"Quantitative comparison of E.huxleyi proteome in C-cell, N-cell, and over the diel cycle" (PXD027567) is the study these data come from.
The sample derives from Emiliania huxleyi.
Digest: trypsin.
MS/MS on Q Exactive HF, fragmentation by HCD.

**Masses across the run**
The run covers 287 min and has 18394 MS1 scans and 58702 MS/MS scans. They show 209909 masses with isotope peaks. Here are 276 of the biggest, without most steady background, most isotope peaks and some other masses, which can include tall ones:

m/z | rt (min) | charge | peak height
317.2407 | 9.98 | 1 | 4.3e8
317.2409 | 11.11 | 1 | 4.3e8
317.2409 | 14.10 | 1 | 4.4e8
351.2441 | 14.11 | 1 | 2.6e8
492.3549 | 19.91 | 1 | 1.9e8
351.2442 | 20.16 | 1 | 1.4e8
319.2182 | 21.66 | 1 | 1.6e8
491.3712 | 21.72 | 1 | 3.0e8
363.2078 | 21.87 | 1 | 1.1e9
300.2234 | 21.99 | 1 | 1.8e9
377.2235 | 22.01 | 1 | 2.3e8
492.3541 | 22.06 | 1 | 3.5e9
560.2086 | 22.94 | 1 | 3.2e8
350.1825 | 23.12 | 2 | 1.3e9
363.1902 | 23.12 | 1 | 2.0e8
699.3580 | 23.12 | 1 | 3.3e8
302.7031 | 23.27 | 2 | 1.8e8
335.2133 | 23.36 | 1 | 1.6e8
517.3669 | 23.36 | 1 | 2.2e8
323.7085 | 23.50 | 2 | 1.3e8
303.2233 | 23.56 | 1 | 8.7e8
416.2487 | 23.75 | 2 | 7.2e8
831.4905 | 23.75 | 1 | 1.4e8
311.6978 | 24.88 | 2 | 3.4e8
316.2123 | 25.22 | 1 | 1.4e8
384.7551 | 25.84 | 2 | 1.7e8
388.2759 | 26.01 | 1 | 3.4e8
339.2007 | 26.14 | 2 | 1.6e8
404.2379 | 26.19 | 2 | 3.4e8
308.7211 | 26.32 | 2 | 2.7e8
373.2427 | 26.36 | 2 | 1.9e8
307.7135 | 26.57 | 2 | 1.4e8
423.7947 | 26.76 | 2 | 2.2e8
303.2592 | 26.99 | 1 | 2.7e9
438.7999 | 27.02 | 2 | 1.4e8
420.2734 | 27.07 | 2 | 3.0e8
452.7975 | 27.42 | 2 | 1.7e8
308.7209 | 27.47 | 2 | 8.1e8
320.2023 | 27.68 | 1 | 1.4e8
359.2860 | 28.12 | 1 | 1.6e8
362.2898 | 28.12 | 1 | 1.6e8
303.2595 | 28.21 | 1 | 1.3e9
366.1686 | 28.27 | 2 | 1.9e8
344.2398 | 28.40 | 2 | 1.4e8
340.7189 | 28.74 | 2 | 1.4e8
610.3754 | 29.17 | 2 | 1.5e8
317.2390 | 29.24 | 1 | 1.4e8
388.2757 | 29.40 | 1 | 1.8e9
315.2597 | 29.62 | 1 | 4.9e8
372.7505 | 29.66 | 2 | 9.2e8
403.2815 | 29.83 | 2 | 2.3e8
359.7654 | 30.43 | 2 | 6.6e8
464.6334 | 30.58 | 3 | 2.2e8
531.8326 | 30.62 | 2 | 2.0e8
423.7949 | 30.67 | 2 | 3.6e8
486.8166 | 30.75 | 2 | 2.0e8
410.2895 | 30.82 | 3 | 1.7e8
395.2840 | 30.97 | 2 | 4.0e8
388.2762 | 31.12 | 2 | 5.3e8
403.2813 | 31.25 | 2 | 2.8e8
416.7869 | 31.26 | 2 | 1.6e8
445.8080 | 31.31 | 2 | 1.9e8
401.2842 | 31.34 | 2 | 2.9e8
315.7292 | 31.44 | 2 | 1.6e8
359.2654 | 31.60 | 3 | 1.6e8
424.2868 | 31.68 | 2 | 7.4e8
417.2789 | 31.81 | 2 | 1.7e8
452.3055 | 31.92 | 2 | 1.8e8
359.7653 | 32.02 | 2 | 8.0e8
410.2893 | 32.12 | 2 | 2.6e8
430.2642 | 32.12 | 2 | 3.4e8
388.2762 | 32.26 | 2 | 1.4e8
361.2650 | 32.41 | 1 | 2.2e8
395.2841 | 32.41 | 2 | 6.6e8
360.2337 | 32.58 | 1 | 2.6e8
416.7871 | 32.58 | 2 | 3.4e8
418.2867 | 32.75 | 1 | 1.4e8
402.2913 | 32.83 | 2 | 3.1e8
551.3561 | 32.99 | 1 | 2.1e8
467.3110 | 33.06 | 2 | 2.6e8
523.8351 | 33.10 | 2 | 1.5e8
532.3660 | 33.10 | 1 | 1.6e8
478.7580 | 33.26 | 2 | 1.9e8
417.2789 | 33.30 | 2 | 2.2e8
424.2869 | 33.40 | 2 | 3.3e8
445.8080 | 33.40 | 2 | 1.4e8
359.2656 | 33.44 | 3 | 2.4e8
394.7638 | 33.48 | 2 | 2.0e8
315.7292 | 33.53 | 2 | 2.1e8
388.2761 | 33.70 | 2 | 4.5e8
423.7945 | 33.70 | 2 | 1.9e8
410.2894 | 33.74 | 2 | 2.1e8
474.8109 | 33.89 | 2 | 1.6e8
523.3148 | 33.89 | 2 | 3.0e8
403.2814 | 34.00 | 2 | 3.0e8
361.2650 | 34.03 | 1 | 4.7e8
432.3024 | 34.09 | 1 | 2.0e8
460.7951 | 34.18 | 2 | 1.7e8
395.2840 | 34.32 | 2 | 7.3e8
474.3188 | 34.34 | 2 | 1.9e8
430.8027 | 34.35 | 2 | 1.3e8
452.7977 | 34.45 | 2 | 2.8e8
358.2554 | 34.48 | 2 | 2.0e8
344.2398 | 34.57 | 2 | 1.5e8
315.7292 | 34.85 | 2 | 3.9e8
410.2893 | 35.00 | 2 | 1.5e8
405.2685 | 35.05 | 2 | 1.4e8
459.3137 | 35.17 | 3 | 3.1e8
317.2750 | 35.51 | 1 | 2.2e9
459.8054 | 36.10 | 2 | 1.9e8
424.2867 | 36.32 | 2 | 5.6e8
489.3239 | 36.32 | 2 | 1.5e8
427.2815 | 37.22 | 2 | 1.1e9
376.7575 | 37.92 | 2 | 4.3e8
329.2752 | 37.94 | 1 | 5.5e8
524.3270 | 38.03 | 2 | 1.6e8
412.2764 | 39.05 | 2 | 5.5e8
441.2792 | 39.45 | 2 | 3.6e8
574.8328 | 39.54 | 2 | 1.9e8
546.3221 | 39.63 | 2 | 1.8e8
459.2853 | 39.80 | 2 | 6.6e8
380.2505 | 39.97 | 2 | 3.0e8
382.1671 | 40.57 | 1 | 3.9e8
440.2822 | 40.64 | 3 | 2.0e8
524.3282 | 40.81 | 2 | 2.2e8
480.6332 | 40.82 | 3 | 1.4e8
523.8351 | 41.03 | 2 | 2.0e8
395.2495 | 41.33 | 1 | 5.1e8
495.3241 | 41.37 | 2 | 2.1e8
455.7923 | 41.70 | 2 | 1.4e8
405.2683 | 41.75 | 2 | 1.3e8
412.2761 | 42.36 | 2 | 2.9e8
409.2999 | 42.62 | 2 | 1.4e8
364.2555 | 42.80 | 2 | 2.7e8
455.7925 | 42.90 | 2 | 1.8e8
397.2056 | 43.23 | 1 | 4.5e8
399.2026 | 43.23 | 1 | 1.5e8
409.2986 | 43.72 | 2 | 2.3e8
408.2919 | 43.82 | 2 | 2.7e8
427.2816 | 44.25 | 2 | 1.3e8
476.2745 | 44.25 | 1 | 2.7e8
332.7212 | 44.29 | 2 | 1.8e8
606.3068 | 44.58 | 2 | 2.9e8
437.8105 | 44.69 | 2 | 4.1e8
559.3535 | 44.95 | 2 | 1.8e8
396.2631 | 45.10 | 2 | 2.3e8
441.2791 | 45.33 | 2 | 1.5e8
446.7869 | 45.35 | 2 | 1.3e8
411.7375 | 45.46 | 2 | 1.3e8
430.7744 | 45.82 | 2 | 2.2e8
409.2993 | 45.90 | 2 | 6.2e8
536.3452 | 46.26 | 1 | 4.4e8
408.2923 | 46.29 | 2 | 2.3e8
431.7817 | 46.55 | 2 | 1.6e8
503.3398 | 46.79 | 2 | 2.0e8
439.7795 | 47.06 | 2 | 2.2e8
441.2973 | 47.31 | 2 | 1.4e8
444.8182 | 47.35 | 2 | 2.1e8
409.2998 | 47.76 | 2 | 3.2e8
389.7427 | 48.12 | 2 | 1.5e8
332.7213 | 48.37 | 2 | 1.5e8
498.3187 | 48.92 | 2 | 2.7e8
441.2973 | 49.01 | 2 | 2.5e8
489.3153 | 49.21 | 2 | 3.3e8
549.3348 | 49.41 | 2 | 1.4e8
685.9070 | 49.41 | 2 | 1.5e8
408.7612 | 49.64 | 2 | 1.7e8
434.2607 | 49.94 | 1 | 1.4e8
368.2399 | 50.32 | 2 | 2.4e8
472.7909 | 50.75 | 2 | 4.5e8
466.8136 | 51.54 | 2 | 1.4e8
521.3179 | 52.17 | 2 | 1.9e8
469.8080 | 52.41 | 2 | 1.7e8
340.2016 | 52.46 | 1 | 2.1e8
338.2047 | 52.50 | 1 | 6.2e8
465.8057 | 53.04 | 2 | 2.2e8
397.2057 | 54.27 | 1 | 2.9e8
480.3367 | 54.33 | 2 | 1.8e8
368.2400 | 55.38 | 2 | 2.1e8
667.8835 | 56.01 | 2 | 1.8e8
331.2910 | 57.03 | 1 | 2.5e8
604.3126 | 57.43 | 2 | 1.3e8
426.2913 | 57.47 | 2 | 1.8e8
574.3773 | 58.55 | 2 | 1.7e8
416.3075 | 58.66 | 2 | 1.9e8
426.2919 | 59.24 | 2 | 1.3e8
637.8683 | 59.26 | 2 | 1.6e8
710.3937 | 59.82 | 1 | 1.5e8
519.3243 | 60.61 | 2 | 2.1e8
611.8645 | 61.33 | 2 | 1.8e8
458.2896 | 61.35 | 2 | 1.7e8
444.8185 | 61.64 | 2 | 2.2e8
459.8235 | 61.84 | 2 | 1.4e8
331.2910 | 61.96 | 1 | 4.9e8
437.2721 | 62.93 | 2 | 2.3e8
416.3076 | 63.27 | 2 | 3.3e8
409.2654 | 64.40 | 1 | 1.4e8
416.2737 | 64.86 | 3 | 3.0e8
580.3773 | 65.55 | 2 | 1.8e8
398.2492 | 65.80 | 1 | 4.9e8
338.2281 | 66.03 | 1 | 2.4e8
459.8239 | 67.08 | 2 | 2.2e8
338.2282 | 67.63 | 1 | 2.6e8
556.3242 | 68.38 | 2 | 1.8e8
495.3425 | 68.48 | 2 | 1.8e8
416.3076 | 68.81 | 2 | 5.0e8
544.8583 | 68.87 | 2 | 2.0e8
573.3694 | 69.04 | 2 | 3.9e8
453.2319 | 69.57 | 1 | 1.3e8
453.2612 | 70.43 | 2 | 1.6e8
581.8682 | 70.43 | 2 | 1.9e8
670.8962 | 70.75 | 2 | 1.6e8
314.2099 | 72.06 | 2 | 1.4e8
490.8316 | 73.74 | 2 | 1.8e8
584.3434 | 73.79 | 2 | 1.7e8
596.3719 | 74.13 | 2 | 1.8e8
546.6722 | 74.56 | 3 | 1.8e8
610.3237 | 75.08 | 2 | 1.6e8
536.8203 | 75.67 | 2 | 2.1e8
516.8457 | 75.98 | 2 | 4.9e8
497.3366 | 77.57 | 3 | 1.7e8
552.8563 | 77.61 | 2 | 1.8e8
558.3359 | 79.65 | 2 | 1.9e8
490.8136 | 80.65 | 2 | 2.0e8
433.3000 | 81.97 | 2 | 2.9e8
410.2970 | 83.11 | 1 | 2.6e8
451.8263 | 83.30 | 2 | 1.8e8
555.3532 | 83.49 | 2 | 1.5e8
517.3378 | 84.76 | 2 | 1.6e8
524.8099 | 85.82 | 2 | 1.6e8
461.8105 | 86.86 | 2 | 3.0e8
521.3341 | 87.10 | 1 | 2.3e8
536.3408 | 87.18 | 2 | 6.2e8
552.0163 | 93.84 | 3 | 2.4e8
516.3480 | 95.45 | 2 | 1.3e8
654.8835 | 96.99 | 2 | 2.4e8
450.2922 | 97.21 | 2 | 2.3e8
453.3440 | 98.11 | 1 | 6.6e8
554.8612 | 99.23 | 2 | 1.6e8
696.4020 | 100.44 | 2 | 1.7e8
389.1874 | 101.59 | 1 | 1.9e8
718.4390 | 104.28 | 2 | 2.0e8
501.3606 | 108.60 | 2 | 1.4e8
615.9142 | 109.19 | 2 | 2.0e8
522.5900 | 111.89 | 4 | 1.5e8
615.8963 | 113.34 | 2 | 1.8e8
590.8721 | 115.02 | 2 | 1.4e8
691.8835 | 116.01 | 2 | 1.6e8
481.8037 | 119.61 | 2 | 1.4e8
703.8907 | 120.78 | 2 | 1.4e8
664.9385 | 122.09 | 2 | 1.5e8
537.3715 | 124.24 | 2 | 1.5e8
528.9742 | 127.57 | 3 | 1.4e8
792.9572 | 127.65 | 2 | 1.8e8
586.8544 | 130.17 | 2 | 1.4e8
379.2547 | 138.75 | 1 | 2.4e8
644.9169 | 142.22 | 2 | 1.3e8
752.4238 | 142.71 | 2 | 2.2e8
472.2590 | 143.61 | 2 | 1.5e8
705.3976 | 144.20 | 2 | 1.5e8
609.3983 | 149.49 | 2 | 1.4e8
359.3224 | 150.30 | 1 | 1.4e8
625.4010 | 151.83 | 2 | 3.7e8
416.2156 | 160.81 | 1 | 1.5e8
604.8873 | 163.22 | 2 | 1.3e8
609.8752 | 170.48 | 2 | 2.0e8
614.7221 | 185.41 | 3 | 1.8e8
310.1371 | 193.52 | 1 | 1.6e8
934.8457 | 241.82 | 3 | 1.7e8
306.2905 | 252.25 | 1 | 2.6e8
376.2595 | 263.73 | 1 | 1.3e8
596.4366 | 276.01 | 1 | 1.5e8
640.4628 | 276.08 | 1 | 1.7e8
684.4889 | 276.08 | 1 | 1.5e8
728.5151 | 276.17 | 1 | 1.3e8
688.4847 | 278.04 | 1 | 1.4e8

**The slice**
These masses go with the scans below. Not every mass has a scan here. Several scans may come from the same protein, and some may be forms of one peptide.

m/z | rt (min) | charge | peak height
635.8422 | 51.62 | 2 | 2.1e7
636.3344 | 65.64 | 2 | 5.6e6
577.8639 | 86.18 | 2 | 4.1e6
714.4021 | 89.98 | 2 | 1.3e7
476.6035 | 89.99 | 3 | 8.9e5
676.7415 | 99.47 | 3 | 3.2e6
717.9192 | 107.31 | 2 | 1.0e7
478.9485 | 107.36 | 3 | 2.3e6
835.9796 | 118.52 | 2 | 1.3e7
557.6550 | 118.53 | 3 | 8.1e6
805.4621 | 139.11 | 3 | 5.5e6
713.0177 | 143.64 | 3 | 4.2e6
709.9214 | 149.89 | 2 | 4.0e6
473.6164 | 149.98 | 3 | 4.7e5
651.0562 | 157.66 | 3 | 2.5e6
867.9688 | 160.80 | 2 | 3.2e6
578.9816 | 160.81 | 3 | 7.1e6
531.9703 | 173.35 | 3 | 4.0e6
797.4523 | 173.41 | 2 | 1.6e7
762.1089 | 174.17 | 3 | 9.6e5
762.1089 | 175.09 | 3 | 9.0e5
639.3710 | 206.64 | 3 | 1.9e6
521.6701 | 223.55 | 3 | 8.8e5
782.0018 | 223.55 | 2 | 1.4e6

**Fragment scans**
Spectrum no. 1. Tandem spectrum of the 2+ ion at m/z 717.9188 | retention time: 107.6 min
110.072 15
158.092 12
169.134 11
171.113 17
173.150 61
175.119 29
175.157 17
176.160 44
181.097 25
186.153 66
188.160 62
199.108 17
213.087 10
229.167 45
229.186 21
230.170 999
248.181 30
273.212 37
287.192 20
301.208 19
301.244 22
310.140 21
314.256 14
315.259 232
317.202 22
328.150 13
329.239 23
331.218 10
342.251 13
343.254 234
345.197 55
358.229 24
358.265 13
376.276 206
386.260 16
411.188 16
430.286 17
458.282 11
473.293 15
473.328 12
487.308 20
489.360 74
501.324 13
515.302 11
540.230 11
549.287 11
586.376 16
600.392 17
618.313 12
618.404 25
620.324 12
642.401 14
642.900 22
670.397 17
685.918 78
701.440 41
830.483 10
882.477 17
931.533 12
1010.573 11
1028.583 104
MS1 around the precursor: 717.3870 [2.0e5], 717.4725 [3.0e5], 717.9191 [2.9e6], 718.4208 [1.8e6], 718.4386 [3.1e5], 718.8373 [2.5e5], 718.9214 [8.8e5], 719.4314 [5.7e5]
Assigned peaks:
mz,ion
376.276,y_1 +K[+229.1629]
489.360,y_2 +I
618.404,y_3 +E
343.254,b_1 +[+229.1629]-L
670.397,b_4 +PTE
358.265,y_1-H2O
600.392,y_3-H2O
701.440,y_4-CH4SO
830.483,y_5-CH4SO
931.533,y_6-CH4SO
1028.583,y_7-CH4SO
882.477,b_6-CH4SO
315.259,a_1
642.401,a_4
685.918,parent-CH4SO++
310.140,internal PTE-H2O
328.150,internal PTE
230.170,whole tag
Match: [+229.1629]-LPTEM[+15.9949]EIK[+229.1629] (near certain)

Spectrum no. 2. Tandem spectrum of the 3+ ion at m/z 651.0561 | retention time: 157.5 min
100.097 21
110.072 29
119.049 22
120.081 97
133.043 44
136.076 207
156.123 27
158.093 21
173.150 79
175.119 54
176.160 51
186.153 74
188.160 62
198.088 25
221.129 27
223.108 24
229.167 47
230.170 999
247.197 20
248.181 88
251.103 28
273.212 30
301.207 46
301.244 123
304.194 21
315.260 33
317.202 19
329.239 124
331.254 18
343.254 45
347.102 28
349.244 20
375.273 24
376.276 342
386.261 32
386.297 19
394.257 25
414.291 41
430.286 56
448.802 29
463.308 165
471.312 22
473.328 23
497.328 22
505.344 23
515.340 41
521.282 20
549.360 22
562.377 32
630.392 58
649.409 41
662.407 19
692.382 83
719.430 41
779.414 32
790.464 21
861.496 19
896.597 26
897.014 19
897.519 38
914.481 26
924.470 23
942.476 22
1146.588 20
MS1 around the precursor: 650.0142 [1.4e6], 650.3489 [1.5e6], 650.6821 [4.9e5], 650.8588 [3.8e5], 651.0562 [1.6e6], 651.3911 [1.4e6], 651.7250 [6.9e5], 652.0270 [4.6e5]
Assigned peaks:
mz,ion
376.276,y_1 +K[+229.1629]
896.597,y_3 +YK[+229.1629]
448.802,y_3++
505.344,y_4++ +L
630.392,y_6++ +SY
329.239,b_1 +[+229.1629]-V
430.286,b_2 +T
692.382,b_4 +FD
779.414,b_5 +S
942.476,b_6 +Y
924.470,b_6-H2O
301.244,a_1
549.360,a_3
914.481,a_6
120.081,imm. F
136.076,imm. Y
230.170,whole tag
Match: [+229.1629]-VTFDSYLYK[+229.1629]K[+229.1629] (near certain)
Likely interfering peptide: [+229.1629]-ALTFGAC[+57.0215]ADYSVSK[+229.1629] [z=3] - b_2 414.291, y_2 463.308, b_3 515.340, y_3 562.377, y_4 649.409, b_4 662.407, b_5 719.430, b_6 790.464

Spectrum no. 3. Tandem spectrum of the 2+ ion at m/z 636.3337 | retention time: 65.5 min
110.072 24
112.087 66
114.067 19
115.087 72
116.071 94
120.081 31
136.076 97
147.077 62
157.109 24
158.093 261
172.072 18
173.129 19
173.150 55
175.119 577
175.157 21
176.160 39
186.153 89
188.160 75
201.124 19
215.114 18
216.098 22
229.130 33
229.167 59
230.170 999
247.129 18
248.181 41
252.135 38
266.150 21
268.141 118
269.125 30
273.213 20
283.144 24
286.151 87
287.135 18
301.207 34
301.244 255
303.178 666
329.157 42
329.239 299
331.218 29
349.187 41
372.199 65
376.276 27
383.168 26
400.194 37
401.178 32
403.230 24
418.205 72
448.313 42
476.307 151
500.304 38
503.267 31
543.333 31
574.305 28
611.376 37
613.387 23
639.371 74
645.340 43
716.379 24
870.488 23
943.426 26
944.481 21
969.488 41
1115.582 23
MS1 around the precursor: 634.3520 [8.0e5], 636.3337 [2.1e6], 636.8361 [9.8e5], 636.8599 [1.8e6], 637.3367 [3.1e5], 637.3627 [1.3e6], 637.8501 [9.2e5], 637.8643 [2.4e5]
Assigned peaks:
mz,ion
175.119,y_1 +R
303.178,y_3 +GA
418.205,y_4 +N[+0.9840]
943.426,y_8
329.239,b_1 +[+229.1629]-V
476.307,b_2 +F
639.371,b_3 +Y
969.488,b_6 +TNN[+0.9840]
157.109,y_1-H2O
158.093,y_1-NH3
229.130,y_2-NH3
286.151,y_3-NH3
400.194,y_4-H2O
401.178,y_4-NH3
301.244,a_1
448.313,a_2
611.376,a_3
216.098,internal TN
112.087,imm. R-NH3
120.081,imm. F
136.076,imm. Y
230.170,whole tag
Match: [+229.1629]-VFYTNN[+0.9840]GAR (near certain)

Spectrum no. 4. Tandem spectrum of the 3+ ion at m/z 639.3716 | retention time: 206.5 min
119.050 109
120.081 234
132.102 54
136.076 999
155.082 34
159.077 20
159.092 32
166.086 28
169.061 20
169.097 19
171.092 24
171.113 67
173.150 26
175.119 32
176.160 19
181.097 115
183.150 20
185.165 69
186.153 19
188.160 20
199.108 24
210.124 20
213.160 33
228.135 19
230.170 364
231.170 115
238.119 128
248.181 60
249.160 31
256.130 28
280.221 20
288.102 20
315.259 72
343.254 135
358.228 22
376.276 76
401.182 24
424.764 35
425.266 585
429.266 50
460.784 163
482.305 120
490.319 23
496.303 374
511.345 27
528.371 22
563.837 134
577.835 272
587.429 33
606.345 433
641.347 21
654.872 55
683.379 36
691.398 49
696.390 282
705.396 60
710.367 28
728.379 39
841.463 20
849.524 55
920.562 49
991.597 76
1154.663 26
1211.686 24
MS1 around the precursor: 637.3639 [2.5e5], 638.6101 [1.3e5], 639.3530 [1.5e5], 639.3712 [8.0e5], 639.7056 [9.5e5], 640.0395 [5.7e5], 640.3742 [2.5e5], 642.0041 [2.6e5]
Assigned peaks:
mz,ion
132.102,y_1 +L
231.170,y_2 +V
587.429,b_1 +[+229.1629]-K[+229.1629]
849.524,b_3 +FD
425.266,b_3++
920.562,b_4 +A
460.784,b_4++
991.597,b_5 +A
496.303,b_5++
1154.663,b_6 +Y
577.835,b_6++
1211.686,b_7 +G
606.345,b_7++
654.872,b_8++ +P
705.396,b_9++ +T
213.160,y_2-H2O
696.390,b_9-H2O++
155.082,internal GP
171.113,internal PT-CO
181.097,internal PT-H2O
199.108,internal PT
238.119,internal GPT-H2O
256.130,internal GPT
120.081,imm. F
136.076,imm. Y
230.170,whole tag
Match: [+229.1629]-K[+229.1629]FDAAYGPTYLVL (near certain)

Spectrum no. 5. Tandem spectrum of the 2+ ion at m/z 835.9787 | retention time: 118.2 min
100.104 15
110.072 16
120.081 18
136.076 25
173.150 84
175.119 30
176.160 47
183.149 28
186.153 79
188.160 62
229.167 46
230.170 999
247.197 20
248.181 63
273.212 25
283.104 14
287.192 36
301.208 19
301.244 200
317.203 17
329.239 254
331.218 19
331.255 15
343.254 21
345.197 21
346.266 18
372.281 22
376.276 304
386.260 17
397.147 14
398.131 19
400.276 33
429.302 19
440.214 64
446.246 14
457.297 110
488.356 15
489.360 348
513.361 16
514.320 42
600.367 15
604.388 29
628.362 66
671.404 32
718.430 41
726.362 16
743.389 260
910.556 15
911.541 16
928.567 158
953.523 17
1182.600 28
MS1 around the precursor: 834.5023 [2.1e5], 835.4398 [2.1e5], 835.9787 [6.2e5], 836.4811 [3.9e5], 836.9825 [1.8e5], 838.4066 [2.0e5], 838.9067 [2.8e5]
Assigned peaks:
mz,ion
376.276,y_1 +K[+229.1629]
489.360,y_2 +I
604.388,y_3 +D
718.430,y_4 +N
928.567,y_6 +PI
329.239,b_1 +[+229.1629]-V
457.297,b_2 +Q
514.320,b_3 +G
628.362,b_4 +N
743.389,b_5 +D
953.523,b_7 +PI
1182.600,b_9 +ND
910.556,y_6-H2O
911.541,y_6-NH3
726.362,b_5-NH3
301.244,a_1
429.302,a_2
600.367,a_4
440.214,internal NDPI
230.170,whole tag
Match: [+229.1629]-VQGNDPINDIK[+229.1629] (near certain)

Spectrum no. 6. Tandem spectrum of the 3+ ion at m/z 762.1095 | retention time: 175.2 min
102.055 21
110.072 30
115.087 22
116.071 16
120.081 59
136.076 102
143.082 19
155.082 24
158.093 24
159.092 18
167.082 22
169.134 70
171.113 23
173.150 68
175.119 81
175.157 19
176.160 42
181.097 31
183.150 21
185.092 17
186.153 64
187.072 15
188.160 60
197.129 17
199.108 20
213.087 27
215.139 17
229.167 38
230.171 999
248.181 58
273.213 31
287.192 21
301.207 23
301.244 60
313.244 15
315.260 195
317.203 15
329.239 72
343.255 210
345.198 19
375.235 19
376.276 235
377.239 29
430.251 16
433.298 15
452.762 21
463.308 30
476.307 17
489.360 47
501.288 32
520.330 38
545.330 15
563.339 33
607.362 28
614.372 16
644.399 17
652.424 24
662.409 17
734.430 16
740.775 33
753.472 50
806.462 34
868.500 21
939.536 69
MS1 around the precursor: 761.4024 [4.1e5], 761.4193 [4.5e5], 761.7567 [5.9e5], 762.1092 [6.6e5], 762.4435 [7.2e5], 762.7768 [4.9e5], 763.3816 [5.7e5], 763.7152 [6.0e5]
Compared with scan 1, this peptide measures about 849.48 Da heavier. Recurring here: that scan's b_1, y_1 and y_2.
Assigned peaks:
mz,ion
376.276,y_1 +K[+229.1629]
489.360,y_2 +L
652.424,y_3 +Y
753.472,y_4 +T
377.239,y_4++
868.500,y_5 +D
343.255,b_1 +[+229.1629]-L
315.260,a_1
740.775,parent-CH4SO+++
102.055,imm. E
136.076,imm. Y
230.171,whole tag
Match: [+229.1629]-LPTEM[+15.9949]EIK[+229.1629]DTYLK[+229.1629] (very likely)
Likely interfering peptide: [+229.1629]-VFSVSGPVVIANEM[+15.9949]SGSK[+229.1629] [z=3] - y_2 463.308, b_2 476.307, y_3 520.330, b_3 563.339, y_4 607.362, b_4 662.409, b_6 806.462

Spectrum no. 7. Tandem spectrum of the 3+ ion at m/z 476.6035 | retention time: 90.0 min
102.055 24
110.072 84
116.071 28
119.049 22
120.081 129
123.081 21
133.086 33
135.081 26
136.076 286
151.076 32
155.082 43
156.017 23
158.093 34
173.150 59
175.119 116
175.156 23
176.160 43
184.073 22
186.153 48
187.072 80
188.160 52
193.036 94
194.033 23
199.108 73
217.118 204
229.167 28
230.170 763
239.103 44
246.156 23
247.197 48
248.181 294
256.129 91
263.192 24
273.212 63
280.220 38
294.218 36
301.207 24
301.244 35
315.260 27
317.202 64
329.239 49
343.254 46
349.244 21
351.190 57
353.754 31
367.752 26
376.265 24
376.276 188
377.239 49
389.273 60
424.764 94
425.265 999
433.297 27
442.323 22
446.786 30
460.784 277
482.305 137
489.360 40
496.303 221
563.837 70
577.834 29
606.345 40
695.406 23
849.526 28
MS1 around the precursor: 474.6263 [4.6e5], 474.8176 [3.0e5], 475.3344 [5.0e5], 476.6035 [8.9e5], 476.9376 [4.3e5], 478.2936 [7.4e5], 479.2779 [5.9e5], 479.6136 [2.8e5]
Against scan 4, this peptide measures about 488.30 Da lighter. Recurring here: scan 4's b_3, b_3++, b_4++, b_5++, b_6++ and b_7++.
Assigned peaks:
mz,ion
217.118,y_2 +PT
294.218,b_1++ +[+229.1629]-K[+229.1629]
367.752,b_2++ +F
849.526,b_3 +D
425.265,b_3++
460.784,b_4++ +A
496.303,b_5++ +A
577.834,b_6++ +Y
606.345,b_7++ +G
102.055,y_1-H2O
199.108,y_2-H2O
256.129,y_3-H2O
155.082,internal GP
187.072,internal DA
120.081,imm. F
136.076,imm. Y
230.170,whole tag
Match: [+229.1629]-K[+229.1629]FDAAYGPT (near certain)

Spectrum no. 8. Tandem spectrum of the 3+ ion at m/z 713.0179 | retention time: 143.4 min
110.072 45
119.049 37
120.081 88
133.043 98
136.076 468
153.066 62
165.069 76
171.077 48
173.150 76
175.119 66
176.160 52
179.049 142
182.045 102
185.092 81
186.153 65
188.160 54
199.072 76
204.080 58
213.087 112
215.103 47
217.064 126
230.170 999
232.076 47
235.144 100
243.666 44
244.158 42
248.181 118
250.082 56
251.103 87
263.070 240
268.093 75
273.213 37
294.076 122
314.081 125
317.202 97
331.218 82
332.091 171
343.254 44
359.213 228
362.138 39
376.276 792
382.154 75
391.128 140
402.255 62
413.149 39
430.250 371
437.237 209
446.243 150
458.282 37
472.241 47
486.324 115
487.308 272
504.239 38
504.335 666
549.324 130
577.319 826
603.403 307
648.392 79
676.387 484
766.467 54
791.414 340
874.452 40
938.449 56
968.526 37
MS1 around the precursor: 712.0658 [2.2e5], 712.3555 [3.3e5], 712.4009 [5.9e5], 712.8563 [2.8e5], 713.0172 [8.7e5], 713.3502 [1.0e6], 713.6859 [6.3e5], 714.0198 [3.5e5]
Assigned peaks:
mz,ion
376.276,y_1 +K[+229.1629]
504.335,y_2 +Q
603.403,y_3 +V
766.467,y_4 +Y
968.526,y_6 +SD
359.213,b_1 +[+229.1629]-E
430.250,b_2 +A
577.319,b_3 +F
676.387,b_4 +V
791.414,b_5 +D
938.449,b_6 +M[+15.9949]
486.324,y_2-H2O
487.308,y_2-NH3
244.158,y_2-NH3++
874.452,b_6-CH4SO
331.218,a_1
402.255,a_2
549.324,a_3
648.392,a_4
204.080,internal C[+57.0215]A-CO
215.103,internal VD
232.076,internal C[+57.0215]A
263.070,internal DM[+15.9949]
362.138,internal VDM[+15.9949]
120.081,imm. F
133.043,imm. C(cam)
136.076,imm. Y
230.170,whole tag
Match: [+229.1629]-EAFVDM[+15.9949]C[+57.0215]ASDYVQK[+229.1629] (near certain)

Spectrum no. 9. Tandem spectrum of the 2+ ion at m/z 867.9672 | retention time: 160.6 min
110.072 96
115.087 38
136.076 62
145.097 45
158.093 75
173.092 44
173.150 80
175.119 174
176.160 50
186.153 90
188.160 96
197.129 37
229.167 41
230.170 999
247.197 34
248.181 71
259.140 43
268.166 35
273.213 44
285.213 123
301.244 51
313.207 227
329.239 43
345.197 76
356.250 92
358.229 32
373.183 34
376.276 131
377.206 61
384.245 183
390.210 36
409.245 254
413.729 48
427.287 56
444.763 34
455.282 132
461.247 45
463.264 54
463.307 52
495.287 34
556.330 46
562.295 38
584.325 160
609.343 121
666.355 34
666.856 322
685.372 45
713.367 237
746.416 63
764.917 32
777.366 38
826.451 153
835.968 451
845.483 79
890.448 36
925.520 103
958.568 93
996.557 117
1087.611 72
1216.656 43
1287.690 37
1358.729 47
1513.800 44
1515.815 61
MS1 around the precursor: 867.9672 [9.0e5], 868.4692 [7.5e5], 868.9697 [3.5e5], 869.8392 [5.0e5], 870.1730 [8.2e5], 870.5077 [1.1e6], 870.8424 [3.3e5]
Assigned peaks:
mz,ion
175.119,y_1 +R
390.210,y_4 +GGT
461.247,y_5 +A
562.295,y_6 +T
746.416,y_8 +AL
845.483,y_9 +V
958.568,y_10 +I
1087.611,y_11 +E
1216.656,y_12 +E
1287.690,y_13 +A
1358.729,y_14 +A
377.206,b_1 +[+229.1629]-M[+15.9949]
777.366,b_5
890.448,b_6 +I
158.093,y_1-NH3
259.140,y_2-NH3
373.183,y_4-NH3
384.245,b_2-CH4SO
455.282,b_3-CH4SO
584.325,b_4-CH4SO
713.367,b_5-CH4SO
826.451,b_6-CH4SO
925.520,b_7-CH4SO
996.557,b_8-CH4SO
835.968,parent-CH4SO++
230.170,whole tag
Match: [+229.1629]-M[+15.9949]AAEEIVALTAGGTR (near certain)

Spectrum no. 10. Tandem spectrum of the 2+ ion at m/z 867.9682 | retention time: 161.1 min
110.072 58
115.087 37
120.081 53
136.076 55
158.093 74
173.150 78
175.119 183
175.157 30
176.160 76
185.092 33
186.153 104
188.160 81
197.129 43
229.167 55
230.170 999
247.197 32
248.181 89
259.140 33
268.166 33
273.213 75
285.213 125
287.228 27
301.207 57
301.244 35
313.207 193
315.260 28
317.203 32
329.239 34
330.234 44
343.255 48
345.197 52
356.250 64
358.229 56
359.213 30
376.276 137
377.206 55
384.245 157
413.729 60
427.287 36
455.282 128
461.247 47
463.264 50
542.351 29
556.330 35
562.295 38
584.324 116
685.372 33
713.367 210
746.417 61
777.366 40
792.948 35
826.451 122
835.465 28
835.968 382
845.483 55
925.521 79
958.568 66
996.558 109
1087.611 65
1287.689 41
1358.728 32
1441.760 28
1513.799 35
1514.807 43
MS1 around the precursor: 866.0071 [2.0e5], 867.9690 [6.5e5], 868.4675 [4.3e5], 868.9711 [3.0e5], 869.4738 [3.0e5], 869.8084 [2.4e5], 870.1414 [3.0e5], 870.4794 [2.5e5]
Same precursor as scan 9. Recurring here: that scan's y_5, y_6, y_8, y_9, y_10, y_11, y_13 and y_14.
Assigned peaks:
mz,ion
175.119,y_1 +R
461.247,y_5
562.295,y_6 +T
746.417,y_8 +AL
845.483,y_9 +V
958.568,y_10 +I
1087.611,y_11 +E
1287.689,y_13 +AE
1358.728,y_14 +A
377.206,b_1 +[+229.1629]-M[+15.9949]
777.366,b_5
158.093,y_1-NH3
259.140,y_2-NH3
384.245,b_2-CH4SO
455.282,b_3-CH4SO
584.324,b_4-CH4SO
713.367,b_5-CH4SO
826.451,b_6-CH4SO
925.521,b_7-CH4SO
996.558,b_8-CH4SO
1441.760,b_13-H2O
835.968,parent-CH4SO++
230.170,whole tag
Match: [+229.1629]-M[+15.9949]AAEEIVALTAGGTR (near certain)

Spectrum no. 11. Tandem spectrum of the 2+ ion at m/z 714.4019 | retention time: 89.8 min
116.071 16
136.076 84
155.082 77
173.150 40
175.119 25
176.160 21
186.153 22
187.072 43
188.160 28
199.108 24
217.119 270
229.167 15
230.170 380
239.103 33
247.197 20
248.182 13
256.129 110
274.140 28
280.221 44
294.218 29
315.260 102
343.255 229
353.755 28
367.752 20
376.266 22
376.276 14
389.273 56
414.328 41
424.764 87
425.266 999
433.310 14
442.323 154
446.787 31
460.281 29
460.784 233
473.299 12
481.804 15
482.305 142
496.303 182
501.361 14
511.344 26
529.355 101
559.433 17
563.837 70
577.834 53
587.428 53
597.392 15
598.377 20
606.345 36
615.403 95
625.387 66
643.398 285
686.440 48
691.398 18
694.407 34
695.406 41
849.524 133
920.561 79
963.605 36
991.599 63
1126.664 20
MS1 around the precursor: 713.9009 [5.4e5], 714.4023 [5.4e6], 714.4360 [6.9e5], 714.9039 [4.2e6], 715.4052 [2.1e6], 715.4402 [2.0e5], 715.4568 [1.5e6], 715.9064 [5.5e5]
The same neutral mass as scan 7, in a different charge state and at about the same time. The peaks in common include scan 7's b_3, b_4++, b_5++, b_6++, b_7++ and y_2.
Assigned peaks:
mz,ion
217.119,y_2 +PT
274.140,y_3 +G
587.428,b_1 +[+229.1629]-K[+229.1629]
849.524,b_3 +FD
920.561,b_4 +A
460.784,b_4++
991.599,b_5 +A
496.303,b_5++
577.834,b_6++ +Y
606.345,b_7++ +G
199.108,y_2-H2O
256.129,y_3-H2O
559.433,a_1
963.605,a_5
136.076,imm. Y
230.170,whole tag
Match: [+229.1629]-K[+229.1629]FDAAYGPT (near certain)

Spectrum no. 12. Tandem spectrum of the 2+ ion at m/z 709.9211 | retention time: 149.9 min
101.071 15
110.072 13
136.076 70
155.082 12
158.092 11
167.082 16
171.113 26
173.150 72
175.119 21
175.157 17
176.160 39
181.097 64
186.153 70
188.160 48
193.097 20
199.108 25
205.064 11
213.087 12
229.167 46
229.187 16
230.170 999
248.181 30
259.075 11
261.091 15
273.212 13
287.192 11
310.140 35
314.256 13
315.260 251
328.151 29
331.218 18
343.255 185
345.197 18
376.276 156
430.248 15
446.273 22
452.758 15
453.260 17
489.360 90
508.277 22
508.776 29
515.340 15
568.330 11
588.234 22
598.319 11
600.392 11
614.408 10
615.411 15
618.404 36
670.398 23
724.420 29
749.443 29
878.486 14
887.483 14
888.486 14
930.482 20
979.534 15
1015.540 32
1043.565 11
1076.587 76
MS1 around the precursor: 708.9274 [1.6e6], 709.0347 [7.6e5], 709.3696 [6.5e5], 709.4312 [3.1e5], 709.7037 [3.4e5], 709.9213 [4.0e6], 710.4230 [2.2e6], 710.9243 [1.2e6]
Compared with scan 1, this peptide measures about 16.00 Da lighter. Shared peaks include that scan's b_1, b_4, y_1, y_2 and y_3.
Assigned peaks:
mz,ion
376.276,y_1 +K[+229.1629]
489.360,y_2 +I
618.404,y_3 +E
749.443,y_4 +M
878.486,y_5 +E
979.534,y_6 +T
1076.587,y_7 +P
343.255,b_1 +[+229.1629]-L
670.398,b_4 +PTE
930.482,b_6 +ME
1043.565,b_7 +I
600.392,y_3-H2O
315.260,a_1
310.140,internal PTE-H2O
328.151,internal PTE
588.234,internal PTEME
230.170,whole tag
Match: [+229.1629]-LPTEMEIK[+229.1629] (near certain)

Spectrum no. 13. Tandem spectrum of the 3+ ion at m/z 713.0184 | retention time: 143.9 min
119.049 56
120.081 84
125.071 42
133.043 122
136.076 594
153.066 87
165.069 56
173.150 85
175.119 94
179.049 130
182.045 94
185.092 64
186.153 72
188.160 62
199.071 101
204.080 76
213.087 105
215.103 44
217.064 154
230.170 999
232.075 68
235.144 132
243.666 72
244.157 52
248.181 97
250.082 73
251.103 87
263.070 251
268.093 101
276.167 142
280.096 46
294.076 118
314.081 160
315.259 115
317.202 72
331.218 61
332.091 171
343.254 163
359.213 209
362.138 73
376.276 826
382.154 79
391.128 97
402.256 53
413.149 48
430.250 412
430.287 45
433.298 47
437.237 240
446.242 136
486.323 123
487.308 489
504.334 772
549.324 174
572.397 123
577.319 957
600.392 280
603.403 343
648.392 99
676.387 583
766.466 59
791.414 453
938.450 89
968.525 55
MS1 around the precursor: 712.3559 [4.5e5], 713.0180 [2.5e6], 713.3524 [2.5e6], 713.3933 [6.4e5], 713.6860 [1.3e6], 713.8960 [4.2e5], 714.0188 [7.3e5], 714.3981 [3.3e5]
Same precursor as scan 8. Recurring here: that scan's b_4, b_5, b_6, y_1, y_2, y_3, y_4 and y_6.
Assigned peaks:
mz,ion
376.276,y_1 +K[+229.1629]
504.334,y_2 +Q
603.403,y_3 +V
766.466,y_4 +Y
968.525,y_6 +SD
359.213,b_1 +[+229.1629]-E
430.250,b_2 +A
577.319,b_3 +F
676.387,b_4 +V
791.414,b_5 +D
938.450,b_6 +M[+15.9949]
486.323,y_2-H2O
487.308,y_2-NH3
244.157,y_2-NH3++
331.218,a_1
402.256,a_2
549.324,a_3
648.392,a_4
204.080,internal C[+57.0215]A-CO
215.103,internal VD
232.075,internal C[+57.0215]A
263.070,internal DM[+15.9949]
362.138,internal VDM[+15.9949]
120.081,imm. F
133.043,imm. C(cam)
136.076,imm. Y
230.170,whole tag
Match: [+229.1629]-EAFVDM[+15.9949]C[+57.0215]ASDYVQK[+229.1629] (near certain)

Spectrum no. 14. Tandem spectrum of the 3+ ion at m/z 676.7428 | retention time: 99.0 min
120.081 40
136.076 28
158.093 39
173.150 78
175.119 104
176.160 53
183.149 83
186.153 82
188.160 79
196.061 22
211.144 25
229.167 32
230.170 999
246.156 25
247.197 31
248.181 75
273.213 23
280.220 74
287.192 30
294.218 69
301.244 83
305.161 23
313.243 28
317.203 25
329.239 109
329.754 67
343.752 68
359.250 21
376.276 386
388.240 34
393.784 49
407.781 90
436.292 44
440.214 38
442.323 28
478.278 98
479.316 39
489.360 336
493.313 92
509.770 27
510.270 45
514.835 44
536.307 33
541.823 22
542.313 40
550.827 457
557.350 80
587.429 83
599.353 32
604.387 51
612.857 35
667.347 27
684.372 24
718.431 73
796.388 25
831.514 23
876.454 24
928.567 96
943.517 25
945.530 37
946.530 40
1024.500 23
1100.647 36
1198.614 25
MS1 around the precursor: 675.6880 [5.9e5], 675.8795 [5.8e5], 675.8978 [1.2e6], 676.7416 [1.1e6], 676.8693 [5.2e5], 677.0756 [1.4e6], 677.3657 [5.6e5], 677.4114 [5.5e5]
Relative to scan 5, the neutral mass is about 357.26 Da heavier. Recurring here: scan 5's y_1, y_2, y_3, y_4 and y_6. Moved by the same mass: scan 5's b_5 to 1100.647 (b_6 here).
Assigned peaks:
mz,ion
376.276,y_1 +K[+229.1629]
489.360,y_2 +I
604.387,y_3 +D
718.431,y_4 +N
831.514,y_5 +I
928.567,y_6 +P
587.429,b_1 +[+229.1629]-K[+229.1629]
294.218,b_1++
343.752,b_2++ +V
407.781,b_3++ +Q
436.292,b_4++ +G
493.313,b_5++ +N
1100.647,b_6 +D
550.827,b_6++
599.353,b_7++ +P
359.250,y_1-NH3
541.823,b_6-H2O++
542.313,b_6-NH3++
440.214,internal NDPI
230.170,whole tag
Match: [+229.1629]-K[+229.1629]VQGNDPINDIK[+229.1629] (near certain)

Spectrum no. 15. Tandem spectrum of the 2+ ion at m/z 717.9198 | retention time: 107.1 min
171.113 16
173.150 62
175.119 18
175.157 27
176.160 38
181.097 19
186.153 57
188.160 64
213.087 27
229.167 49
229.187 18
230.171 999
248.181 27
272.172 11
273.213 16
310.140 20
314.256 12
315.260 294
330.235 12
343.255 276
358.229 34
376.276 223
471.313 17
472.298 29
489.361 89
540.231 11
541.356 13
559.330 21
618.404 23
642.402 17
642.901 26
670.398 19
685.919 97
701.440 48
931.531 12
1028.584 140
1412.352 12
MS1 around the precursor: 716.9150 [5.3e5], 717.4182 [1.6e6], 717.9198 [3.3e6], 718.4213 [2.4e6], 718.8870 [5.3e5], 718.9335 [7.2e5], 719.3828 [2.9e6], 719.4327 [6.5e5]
Same precursor as scan 1. The peaks in common include scan 1's b_1, b_4, y_1, y_2 and y_3.
Assigned peaks:
mz,ion
376.276,y_1 +K[+229.1629]
489.361,y_2 +I
618.404,y_3 +E
343.255,b_1 +[+229.1629]-L
541.356,b_3 +PT
670.398,b_4 +E
701.440,y_4-CH4SO
931.531,y_6-CH4SO
1028.584,y_7-CH4SO
315.260,a_1
642.402,a_4
685.919,parent-CH4SO++
230.171,whole tag
Match: [+229.1629]-LPTEM[+15.9949]EIK[+229.1629] (near certain)

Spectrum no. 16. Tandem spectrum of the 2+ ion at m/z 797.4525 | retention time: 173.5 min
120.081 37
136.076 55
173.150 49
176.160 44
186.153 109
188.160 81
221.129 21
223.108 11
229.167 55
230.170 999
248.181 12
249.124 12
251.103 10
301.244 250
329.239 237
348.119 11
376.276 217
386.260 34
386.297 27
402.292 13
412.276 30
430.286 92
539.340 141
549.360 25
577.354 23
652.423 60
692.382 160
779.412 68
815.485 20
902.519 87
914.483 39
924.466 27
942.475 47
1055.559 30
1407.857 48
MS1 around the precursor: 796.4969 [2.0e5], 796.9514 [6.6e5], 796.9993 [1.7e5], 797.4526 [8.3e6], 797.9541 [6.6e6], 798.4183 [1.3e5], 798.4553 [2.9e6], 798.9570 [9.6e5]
Compared with scan 2, this peptide measures about 357.26 Da lighter. Shared peaks include scan 2's b_1, b_2, b_4, b_5, b_6 and y_1. Shifted by that mass: scan 2's y_3 to 539.340 (y_2 here).
Assigned peaks:
mz,ion
376.276,y_1 +K[+229.1629]
539.340,y_2 +Y
652.423,y_3 +L
815.485,y_4 +Y
902.519,y_5 +S
329.239,b_1 +[+229.1629]-V
430.286,b_2 +T
577.354,b_3 +F
692.382,b_4 +D
779.412,b_5 +S
942.475,b_6 +Y
1055.559,b_7 +L
412.276,b_2-H2O
924.466,b_6-H2O
301.244,a_1
402.292,a_2
549.360,a_3
914.483,a_6
221.129,internal TF-CO
223.108,internal SY-CO
249.124,internal TF
251.103,internal SY
120.081,imm. F
136.076,imm. Y
230.170,whole tag
Match: [+229.1629]-VTFDSYLYK[+229.1629] (near certain)

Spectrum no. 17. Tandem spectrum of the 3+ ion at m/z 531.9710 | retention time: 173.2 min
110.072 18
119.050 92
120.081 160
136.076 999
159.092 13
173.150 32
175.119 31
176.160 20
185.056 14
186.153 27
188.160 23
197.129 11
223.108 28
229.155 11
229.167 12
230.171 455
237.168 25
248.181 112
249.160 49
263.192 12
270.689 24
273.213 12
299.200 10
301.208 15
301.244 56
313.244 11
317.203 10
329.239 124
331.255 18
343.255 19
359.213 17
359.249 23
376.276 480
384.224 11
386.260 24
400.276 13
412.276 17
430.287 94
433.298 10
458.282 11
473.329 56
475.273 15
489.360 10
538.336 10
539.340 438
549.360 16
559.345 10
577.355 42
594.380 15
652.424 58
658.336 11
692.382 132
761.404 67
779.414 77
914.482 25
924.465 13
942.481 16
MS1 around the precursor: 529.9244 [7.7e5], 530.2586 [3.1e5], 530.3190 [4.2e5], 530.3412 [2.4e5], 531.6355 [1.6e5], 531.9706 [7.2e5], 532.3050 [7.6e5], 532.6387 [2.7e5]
The same neutral mass as scan 16, at another charge and at about the same time. The peaks in common include that scan's b_2, b_3, b_4, b_5, b_6, y_1, y_2 and y_3.
Assigned peaks:
mz,ion
376.276,y_1 +K[+229.1629]
539.340,y_2 +Y
652.424,y_3 +L
329.239,b_1 +[+229.1629]-V
430.287,b_2 +T
577.355,b_3 +F
692.382,b_4 +D
779.414,b_5 +S
942.481,b_6 +Y
359.249,y_1-NH3
412.276,b_2-H2O
559.345,b_3-H2O
761.404,b_5-H2O
924.465,b_6-H2O
301.244,a_1
549.360,a_3
914.482,a_6
120.081,imm. F
136.076,imm. Y
230.171,whole tag
Match: [+229.1629]-VTFDSYLYK[+229.1629] (near certain)

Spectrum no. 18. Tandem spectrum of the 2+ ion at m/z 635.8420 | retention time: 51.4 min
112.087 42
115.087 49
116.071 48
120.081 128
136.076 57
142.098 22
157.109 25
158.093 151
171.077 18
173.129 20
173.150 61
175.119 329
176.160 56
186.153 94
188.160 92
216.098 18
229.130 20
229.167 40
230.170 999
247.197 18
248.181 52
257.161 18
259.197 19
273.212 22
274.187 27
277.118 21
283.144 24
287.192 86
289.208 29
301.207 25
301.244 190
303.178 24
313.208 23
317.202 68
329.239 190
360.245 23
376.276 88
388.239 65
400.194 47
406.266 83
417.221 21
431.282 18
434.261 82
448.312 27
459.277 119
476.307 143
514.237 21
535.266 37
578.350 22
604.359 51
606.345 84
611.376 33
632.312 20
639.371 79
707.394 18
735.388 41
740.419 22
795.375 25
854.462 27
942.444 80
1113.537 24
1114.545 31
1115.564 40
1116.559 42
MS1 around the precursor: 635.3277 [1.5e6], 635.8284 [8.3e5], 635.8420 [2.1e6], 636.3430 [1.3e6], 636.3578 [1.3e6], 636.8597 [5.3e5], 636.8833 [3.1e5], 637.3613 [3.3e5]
Against scan 3, this peptide measures about 0.98 Da lighter. Shared peaks include that scan's b_1, b_2, b_3, y_1 and y_3. Shifted by that mass: that scan's y_4 to 417.221, y_8 to 942.444.
Assigned peaks:
mz,ion
175.119,y_1 +R
303.178,y_3 +GA
417.221,y_4 +N
632.312,y_6 +TN
795.375,y_7 +Y
942.444,y_8 +F
329.239,b_1 +[+229.1629]-V
476.307,b_2 +F
639.371,b_3 +Y
740.419,b_4 +T
854.462,b_5 +N
157.109,y_1-H2O
158.093,y_1-NH3
229.130,y_2-NH3
400.194,y_4-NH3
514.237,y_5-NH3
301.244,a_1
448.312,a_2
611.376,a_3
112.087,imm. R-NH3
120.081,imm. F
136.076,imm. Y
230.170,whole tag
Match: [+229.1629]-VFYTNNGAR (near certain)

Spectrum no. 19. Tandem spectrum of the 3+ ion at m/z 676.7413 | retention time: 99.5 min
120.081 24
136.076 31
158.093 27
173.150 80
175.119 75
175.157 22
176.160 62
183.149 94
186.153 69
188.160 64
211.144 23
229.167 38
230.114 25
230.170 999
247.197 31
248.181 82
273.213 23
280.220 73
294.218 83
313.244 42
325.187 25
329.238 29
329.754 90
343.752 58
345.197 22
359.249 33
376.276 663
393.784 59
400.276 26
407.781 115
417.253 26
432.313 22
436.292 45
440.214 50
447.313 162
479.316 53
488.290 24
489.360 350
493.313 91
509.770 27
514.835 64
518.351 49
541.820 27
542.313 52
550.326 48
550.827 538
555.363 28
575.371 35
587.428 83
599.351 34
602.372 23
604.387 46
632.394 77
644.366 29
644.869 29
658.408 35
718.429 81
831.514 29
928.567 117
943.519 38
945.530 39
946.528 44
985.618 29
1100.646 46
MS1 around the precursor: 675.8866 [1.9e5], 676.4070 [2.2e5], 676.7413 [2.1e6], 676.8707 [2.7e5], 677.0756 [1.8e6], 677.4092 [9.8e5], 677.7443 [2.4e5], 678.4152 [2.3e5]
Same precursor as scan 14. The peaks in common include that scan's b_6++, b_7++, y_1, y_2, y_3, y_4, y_5 and y_6.
Assigned peaks:
mz,ion
376.276,y_1 +K[+229.1629]
489.360,y_2 +I
604.387,y_3 +D
718.429,y_4 +N
831.514,y_5 +I
928.567,y_6 +P
587.428,b_1 +[+229.1629]-K[+229.1629]
294.218,b_1++
343.752,b_2++ +V
407.781,b_3++ +Q
436.292,b_4++ +G
985.618,b_5 +N
493.313,b_5++
1100.646,b_6 +D
550.827,b_6++
599.351,b_7++ +P
359.249,y_1-NH3
541.820,b_6-H2O++
542.313,b_6-NH3++
183.149,internal PI-CO
211.144,internal PI
325.187,internal PIN
440.214,internal NDPI
230.170,whole tag
Match: [+229.1629]-K[+229.1629]VQGNDPINDIK[+229.1629] (near certain)

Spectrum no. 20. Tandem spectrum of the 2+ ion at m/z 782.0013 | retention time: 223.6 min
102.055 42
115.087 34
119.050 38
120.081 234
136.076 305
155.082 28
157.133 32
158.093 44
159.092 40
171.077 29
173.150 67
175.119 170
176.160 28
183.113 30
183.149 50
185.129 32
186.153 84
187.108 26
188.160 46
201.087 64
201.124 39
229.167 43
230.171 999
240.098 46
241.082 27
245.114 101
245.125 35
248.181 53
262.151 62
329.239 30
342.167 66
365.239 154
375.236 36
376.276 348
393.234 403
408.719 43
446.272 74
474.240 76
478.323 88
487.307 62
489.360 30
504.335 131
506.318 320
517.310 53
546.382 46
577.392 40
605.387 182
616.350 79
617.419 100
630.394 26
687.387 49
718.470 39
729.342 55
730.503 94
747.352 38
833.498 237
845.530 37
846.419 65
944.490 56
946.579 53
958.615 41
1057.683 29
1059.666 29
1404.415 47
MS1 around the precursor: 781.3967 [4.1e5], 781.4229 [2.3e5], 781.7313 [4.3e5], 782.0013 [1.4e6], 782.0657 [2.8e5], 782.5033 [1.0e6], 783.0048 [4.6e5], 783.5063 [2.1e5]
Assigned peaks:
mz,ion
376.276,y_1 +K[+229.1629]
504.335,y_2 +Q
617.419,y_3 +L
730.503,y_4 +I
845.530,y_5 +D
958.615,y_6 +L
1057.683,y_7 +V
393.234,b_1 +[+229.1629]-Y
506.318,b_2 +L
605.387,b_3 +V
718.470,b_4 +L
833.498,b_5 +D
946.579,b_6 +I
1059.666,b_7 +L
487.307,y_2-NH3
365.239,a_1
478.323,a_2
577.392,a_3
136.076,imm. Y
230.171,whole tag
Match: [+229.1629]-YLVLDILQK[+229.1629] (near certain)

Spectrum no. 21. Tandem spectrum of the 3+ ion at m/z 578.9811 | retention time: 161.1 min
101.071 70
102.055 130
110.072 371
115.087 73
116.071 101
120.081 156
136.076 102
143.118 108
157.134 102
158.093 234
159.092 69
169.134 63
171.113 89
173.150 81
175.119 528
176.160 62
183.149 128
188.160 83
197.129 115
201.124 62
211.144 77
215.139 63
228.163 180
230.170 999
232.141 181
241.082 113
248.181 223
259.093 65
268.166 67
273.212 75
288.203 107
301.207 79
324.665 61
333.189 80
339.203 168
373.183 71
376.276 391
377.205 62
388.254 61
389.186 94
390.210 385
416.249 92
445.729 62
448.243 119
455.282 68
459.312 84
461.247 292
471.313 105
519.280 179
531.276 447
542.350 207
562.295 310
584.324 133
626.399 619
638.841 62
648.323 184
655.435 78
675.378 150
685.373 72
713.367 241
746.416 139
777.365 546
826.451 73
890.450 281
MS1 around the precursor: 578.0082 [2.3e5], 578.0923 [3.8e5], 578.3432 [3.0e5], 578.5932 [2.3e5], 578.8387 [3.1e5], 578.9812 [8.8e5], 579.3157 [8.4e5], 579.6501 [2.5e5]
The same neutral mass as scan 10, at another charge and at about the same time. Shared peaks include that scan's b_1, b_5, y_1, y_5, y_6 and y_8.
Assigned peaks:
mz,ion
175.119,y_1 +R
333.189,y_3 +GT
390.210,y_4 +G
461.247,y_5 +A
562.295,y_6 +T
675.378,y_7 +L
746.416,y_8 +A
377.205,b_1 +[+229.1629]-M[+15.9949]
448.243,b_2 +A
519.280,b_3 +A
648.323,b_4 +E
777.365,b_5 +E
890.450,b_6 +I
158.093,y_1-NH3
373.183,y_4-NH3
455.282,b_3-CH4SO
584.324,b_4-CH4SO
713.367,b_5-CH4SO
826.451,b_6-CH4SO
102.055,imm. E
230.170,whole tag
Match: [+229.1629]-M[+15.9949]AAEEIVALTAGGTR (near certain)

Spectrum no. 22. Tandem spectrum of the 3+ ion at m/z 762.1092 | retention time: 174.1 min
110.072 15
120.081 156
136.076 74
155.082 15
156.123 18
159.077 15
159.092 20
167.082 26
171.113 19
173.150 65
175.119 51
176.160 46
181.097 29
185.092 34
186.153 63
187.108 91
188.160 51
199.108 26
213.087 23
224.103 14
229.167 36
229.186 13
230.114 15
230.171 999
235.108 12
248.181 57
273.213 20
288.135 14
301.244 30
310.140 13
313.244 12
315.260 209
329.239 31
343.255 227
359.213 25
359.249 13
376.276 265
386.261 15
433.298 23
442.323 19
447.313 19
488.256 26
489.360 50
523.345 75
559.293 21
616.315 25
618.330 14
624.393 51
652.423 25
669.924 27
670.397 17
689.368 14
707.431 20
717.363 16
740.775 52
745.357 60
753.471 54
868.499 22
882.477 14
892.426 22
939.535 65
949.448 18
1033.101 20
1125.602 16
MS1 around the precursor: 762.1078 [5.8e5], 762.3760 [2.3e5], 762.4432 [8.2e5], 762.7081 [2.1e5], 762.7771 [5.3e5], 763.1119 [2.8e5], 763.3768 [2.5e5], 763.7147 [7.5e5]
Same precursor as scan 6. Shared peaks include that scan's b_1, y_1, y_2, y_3, y_4 and y_5.
Assigned peaks:
mz,ion
376.276,y_1 +K[+229.1629]
489.360,y_2 +L
652.423,y_3 +Y
753.471,y_4 +T
868.499,y_5 +D
669.924,y_7++ +IK[+229.1629]
343.255,b_1 +[+229.1629]-L
670.397,b_4 +PTE
359.249,y_1-NH3
523.345,b_3-H2O
882.477,b_6-CH4SO
315.260,a_1
740.775,parent-CH4SO+++
136.076,imm. Y
230.171,whole tag
Match: [+229.1629]-LPTEM[+15.9949]EIK[+229.1629]DTYLK[+229.1629] (near certain)

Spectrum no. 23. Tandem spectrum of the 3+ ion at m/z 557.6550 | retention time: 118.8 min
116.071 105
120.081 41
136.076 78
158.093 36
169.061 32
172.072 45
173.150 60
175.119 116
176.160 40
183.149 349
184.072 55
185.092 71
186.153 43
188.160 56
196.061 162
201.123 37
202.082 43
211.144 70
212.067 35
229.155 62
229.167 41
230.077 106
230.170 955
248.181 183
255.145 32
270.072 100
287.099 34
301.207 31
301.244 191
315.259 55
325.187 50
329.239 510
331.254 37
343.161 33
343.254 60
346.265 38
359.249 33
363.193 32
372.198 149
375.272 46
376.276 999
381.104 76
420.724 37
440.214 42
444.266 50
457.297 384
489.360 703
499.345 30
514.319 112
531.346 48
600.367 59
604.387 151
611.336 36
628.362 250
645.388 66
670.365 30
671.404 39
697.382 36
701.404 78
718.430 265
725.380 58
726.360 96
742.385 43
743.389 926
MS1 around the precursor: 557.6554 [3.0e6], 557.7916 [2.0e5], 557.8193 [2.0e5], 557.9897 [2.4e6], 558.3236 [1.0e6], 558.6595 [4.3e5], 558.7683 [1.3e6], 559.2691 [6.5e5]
Same neutral mass as scan 5, in a different charge state. Recurring here: scan 5's b_2, b_3, b_4, b_5, y_1, y_2, y_3 and y_4.
Assigned peaks:
mz,ion
376.276,y_1 +K[+229.1629]
489.360,y_2 +I
604.387,y_3 +D
718.430,y_4 +N
329.239,b_1 +[+229.1629]-V
457.297,b_2 +Q
514.319,b_3 +G
628.362,b_4 +N
743.389,b_5 +D
359.249,y_1-NH3
701.404,y_4-NH3
611.336,b_4-NH3
725.380,b_5-H2O
726.360,b_5-NH3
301.244,a_1
600.367,a_4
172.072,internal GN
183.149,internal PI-CO
202.082,internal ND-CO
211.144,internal PI
230.077,internal ND
287.099,internal GND
325.187,internal PIN
343.161,internal IND
440.214,internal NDPI
230.170,whole tag
Match: [+229.1629]-VQGNDPINDIK[+229.1629] (near certain)

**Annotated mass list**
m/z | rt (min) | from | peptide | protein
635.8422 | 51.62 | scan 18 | [+229.1629]-VFYTNNGAR | Geranylgeranyl diphosphate reductase, chloroplastic (R1C779)
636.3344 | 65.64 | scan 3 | [+229.1629]-VFYTNN[+0.9840]GAR | Geranylgeranyl diphosphate reductase, chloroplastic (R1C779)
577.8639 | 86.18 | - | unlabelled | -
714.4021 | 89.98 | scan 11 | [+229.1629]-K[+229.1629]FDAAYGPT | Geranylgeranyl diphosphate reductase, chloroplastic (R1C779)
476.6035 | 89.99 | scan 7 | [+229.1629]-K[+229.1629]FDAAYGPT | Geranylgeranyl diphosphate reductase, chloroplastic (R1C779)
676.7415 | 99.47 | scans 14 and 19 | [+229.1629]-K[+229.1629]VQGNDPINDIK[+229.1629] | Geranylgeranyl diphosphate reductase, chloroplastic (R1C779)
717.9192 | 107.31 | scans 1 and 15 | [+229.1629]-LPTEM[+15.9949]EIK[+229.1629] | Geranylgeranyl diphosphate reductase, chloroplastic (R1C779)
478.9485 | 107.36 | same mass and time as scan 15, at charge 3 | [+229.1629]-LPTEM[+15.9949]EIK[+229.1629] | Geranylgeranyl diphosphate reductase, chloroplastic (R1C779)
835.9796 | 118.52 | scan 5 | [+229.1629]-VQGNDPINDIK[+229.1629] | Geranylgeranyl diphosphate reductase, chloroplastic (R1C779)
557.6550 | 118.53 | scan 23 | [+229.1629]-VQGNDPINDIK[+229.1629] | Geranylgeranyl diphosphate reductase, chloroplastic (R1C779)
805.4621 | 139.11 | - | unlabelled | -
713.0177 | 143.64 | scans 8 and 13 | [+229.1629]-EAFVDM[+15.9949]C[+57.0215]ASDYVQK[+229.1629] | Geranylgeranyl diphosphate reductase, chloroplastic (R1C779)
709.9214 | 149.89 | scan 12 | [+229.1629]-LPTEMEIK[+229.1629] | Geranylgeranyl diphosphate reductase, chloroplastic (R1C779)
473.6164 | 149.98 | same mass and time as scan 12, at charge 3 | [+229.1629]-LPTEMEIK[+229.1629] | Geranylgeranyl diphosphate reductase, chloroplastic (R1C779)
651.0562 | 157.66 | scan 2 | [+229.1629]-VTFDSYLYK[+229.1629]K[+229.1629] | Geranylgeranyl diphosphate reductase, chloroplastic (R1C779)
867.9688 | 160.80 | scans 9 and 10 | [+229.1629]-M[+15.9949]AAEEIVALTAGGTR | Geranylgeranyl diphosphate reductase, chloroplastic (R1C779)
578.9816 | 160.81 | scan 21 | [+229.1629]-M[+15.9949]AAEEIVALTAGGTR | Geranylgeranyl diphosphate reductase, chloroplastic (R1C779)
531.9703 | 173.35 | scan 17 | [+229.1629]-VTFDSYLYK[+229.1629] | Geranylgeranyl diphosphate reductase, chloroplastic (R1C779)
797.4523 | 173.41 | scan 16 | [+229.1629]-VTFDSYLYK[+229.1629] | Geranylgeranyl diphosphate reductase, chloroplastic (R1C779)
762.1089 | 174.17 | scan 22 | [+229.1629]-LPTEM[+15.9949]EIK[+229.1629]DTYLK[+229.1629] | Geranylgeranyl diphosphate reductase, chloroplastic (R1C779)
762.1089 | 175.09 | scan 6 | [+229.1629]-LPTEM[+15.9949]EIK[+229.1629]DTYLK[+229.1629] | Geranylgeranyl diphosphate reductase, chloroplastic (R1C779)
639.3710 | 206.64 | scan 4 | [+229.1629]-K[+229.1629]FDAAYGPTYLVL | Geranylgeranyl diphosphate reductase, chloroplastic (R1C779)
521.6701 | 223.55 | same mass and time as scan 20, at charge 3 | [+229.1629]-YLVLDILQK[+229.1629] | Geranylgeranyl diphosphate reductase, chloroplastic (R1C779)
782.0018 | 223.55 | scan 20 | [+229.1629]-YLVLDILQK[+229.1629] | Geranylgeranyl diphosphate reductase, chloroplastic (R1C779)

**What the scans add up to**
- Scans 1, 2, 3, 4, 5, 6, 7, 8, 9, 10, 11, 12, 13, 14, 15, 16, 17, 18, 19, 20, 21, 22 and 23: 12 peptides of Geranylgeranyl diphosphate reductase, chloroplastic (EMIHUDRAFT_432259, R1C779). These scans cover residues 334-423 of its 455 residues.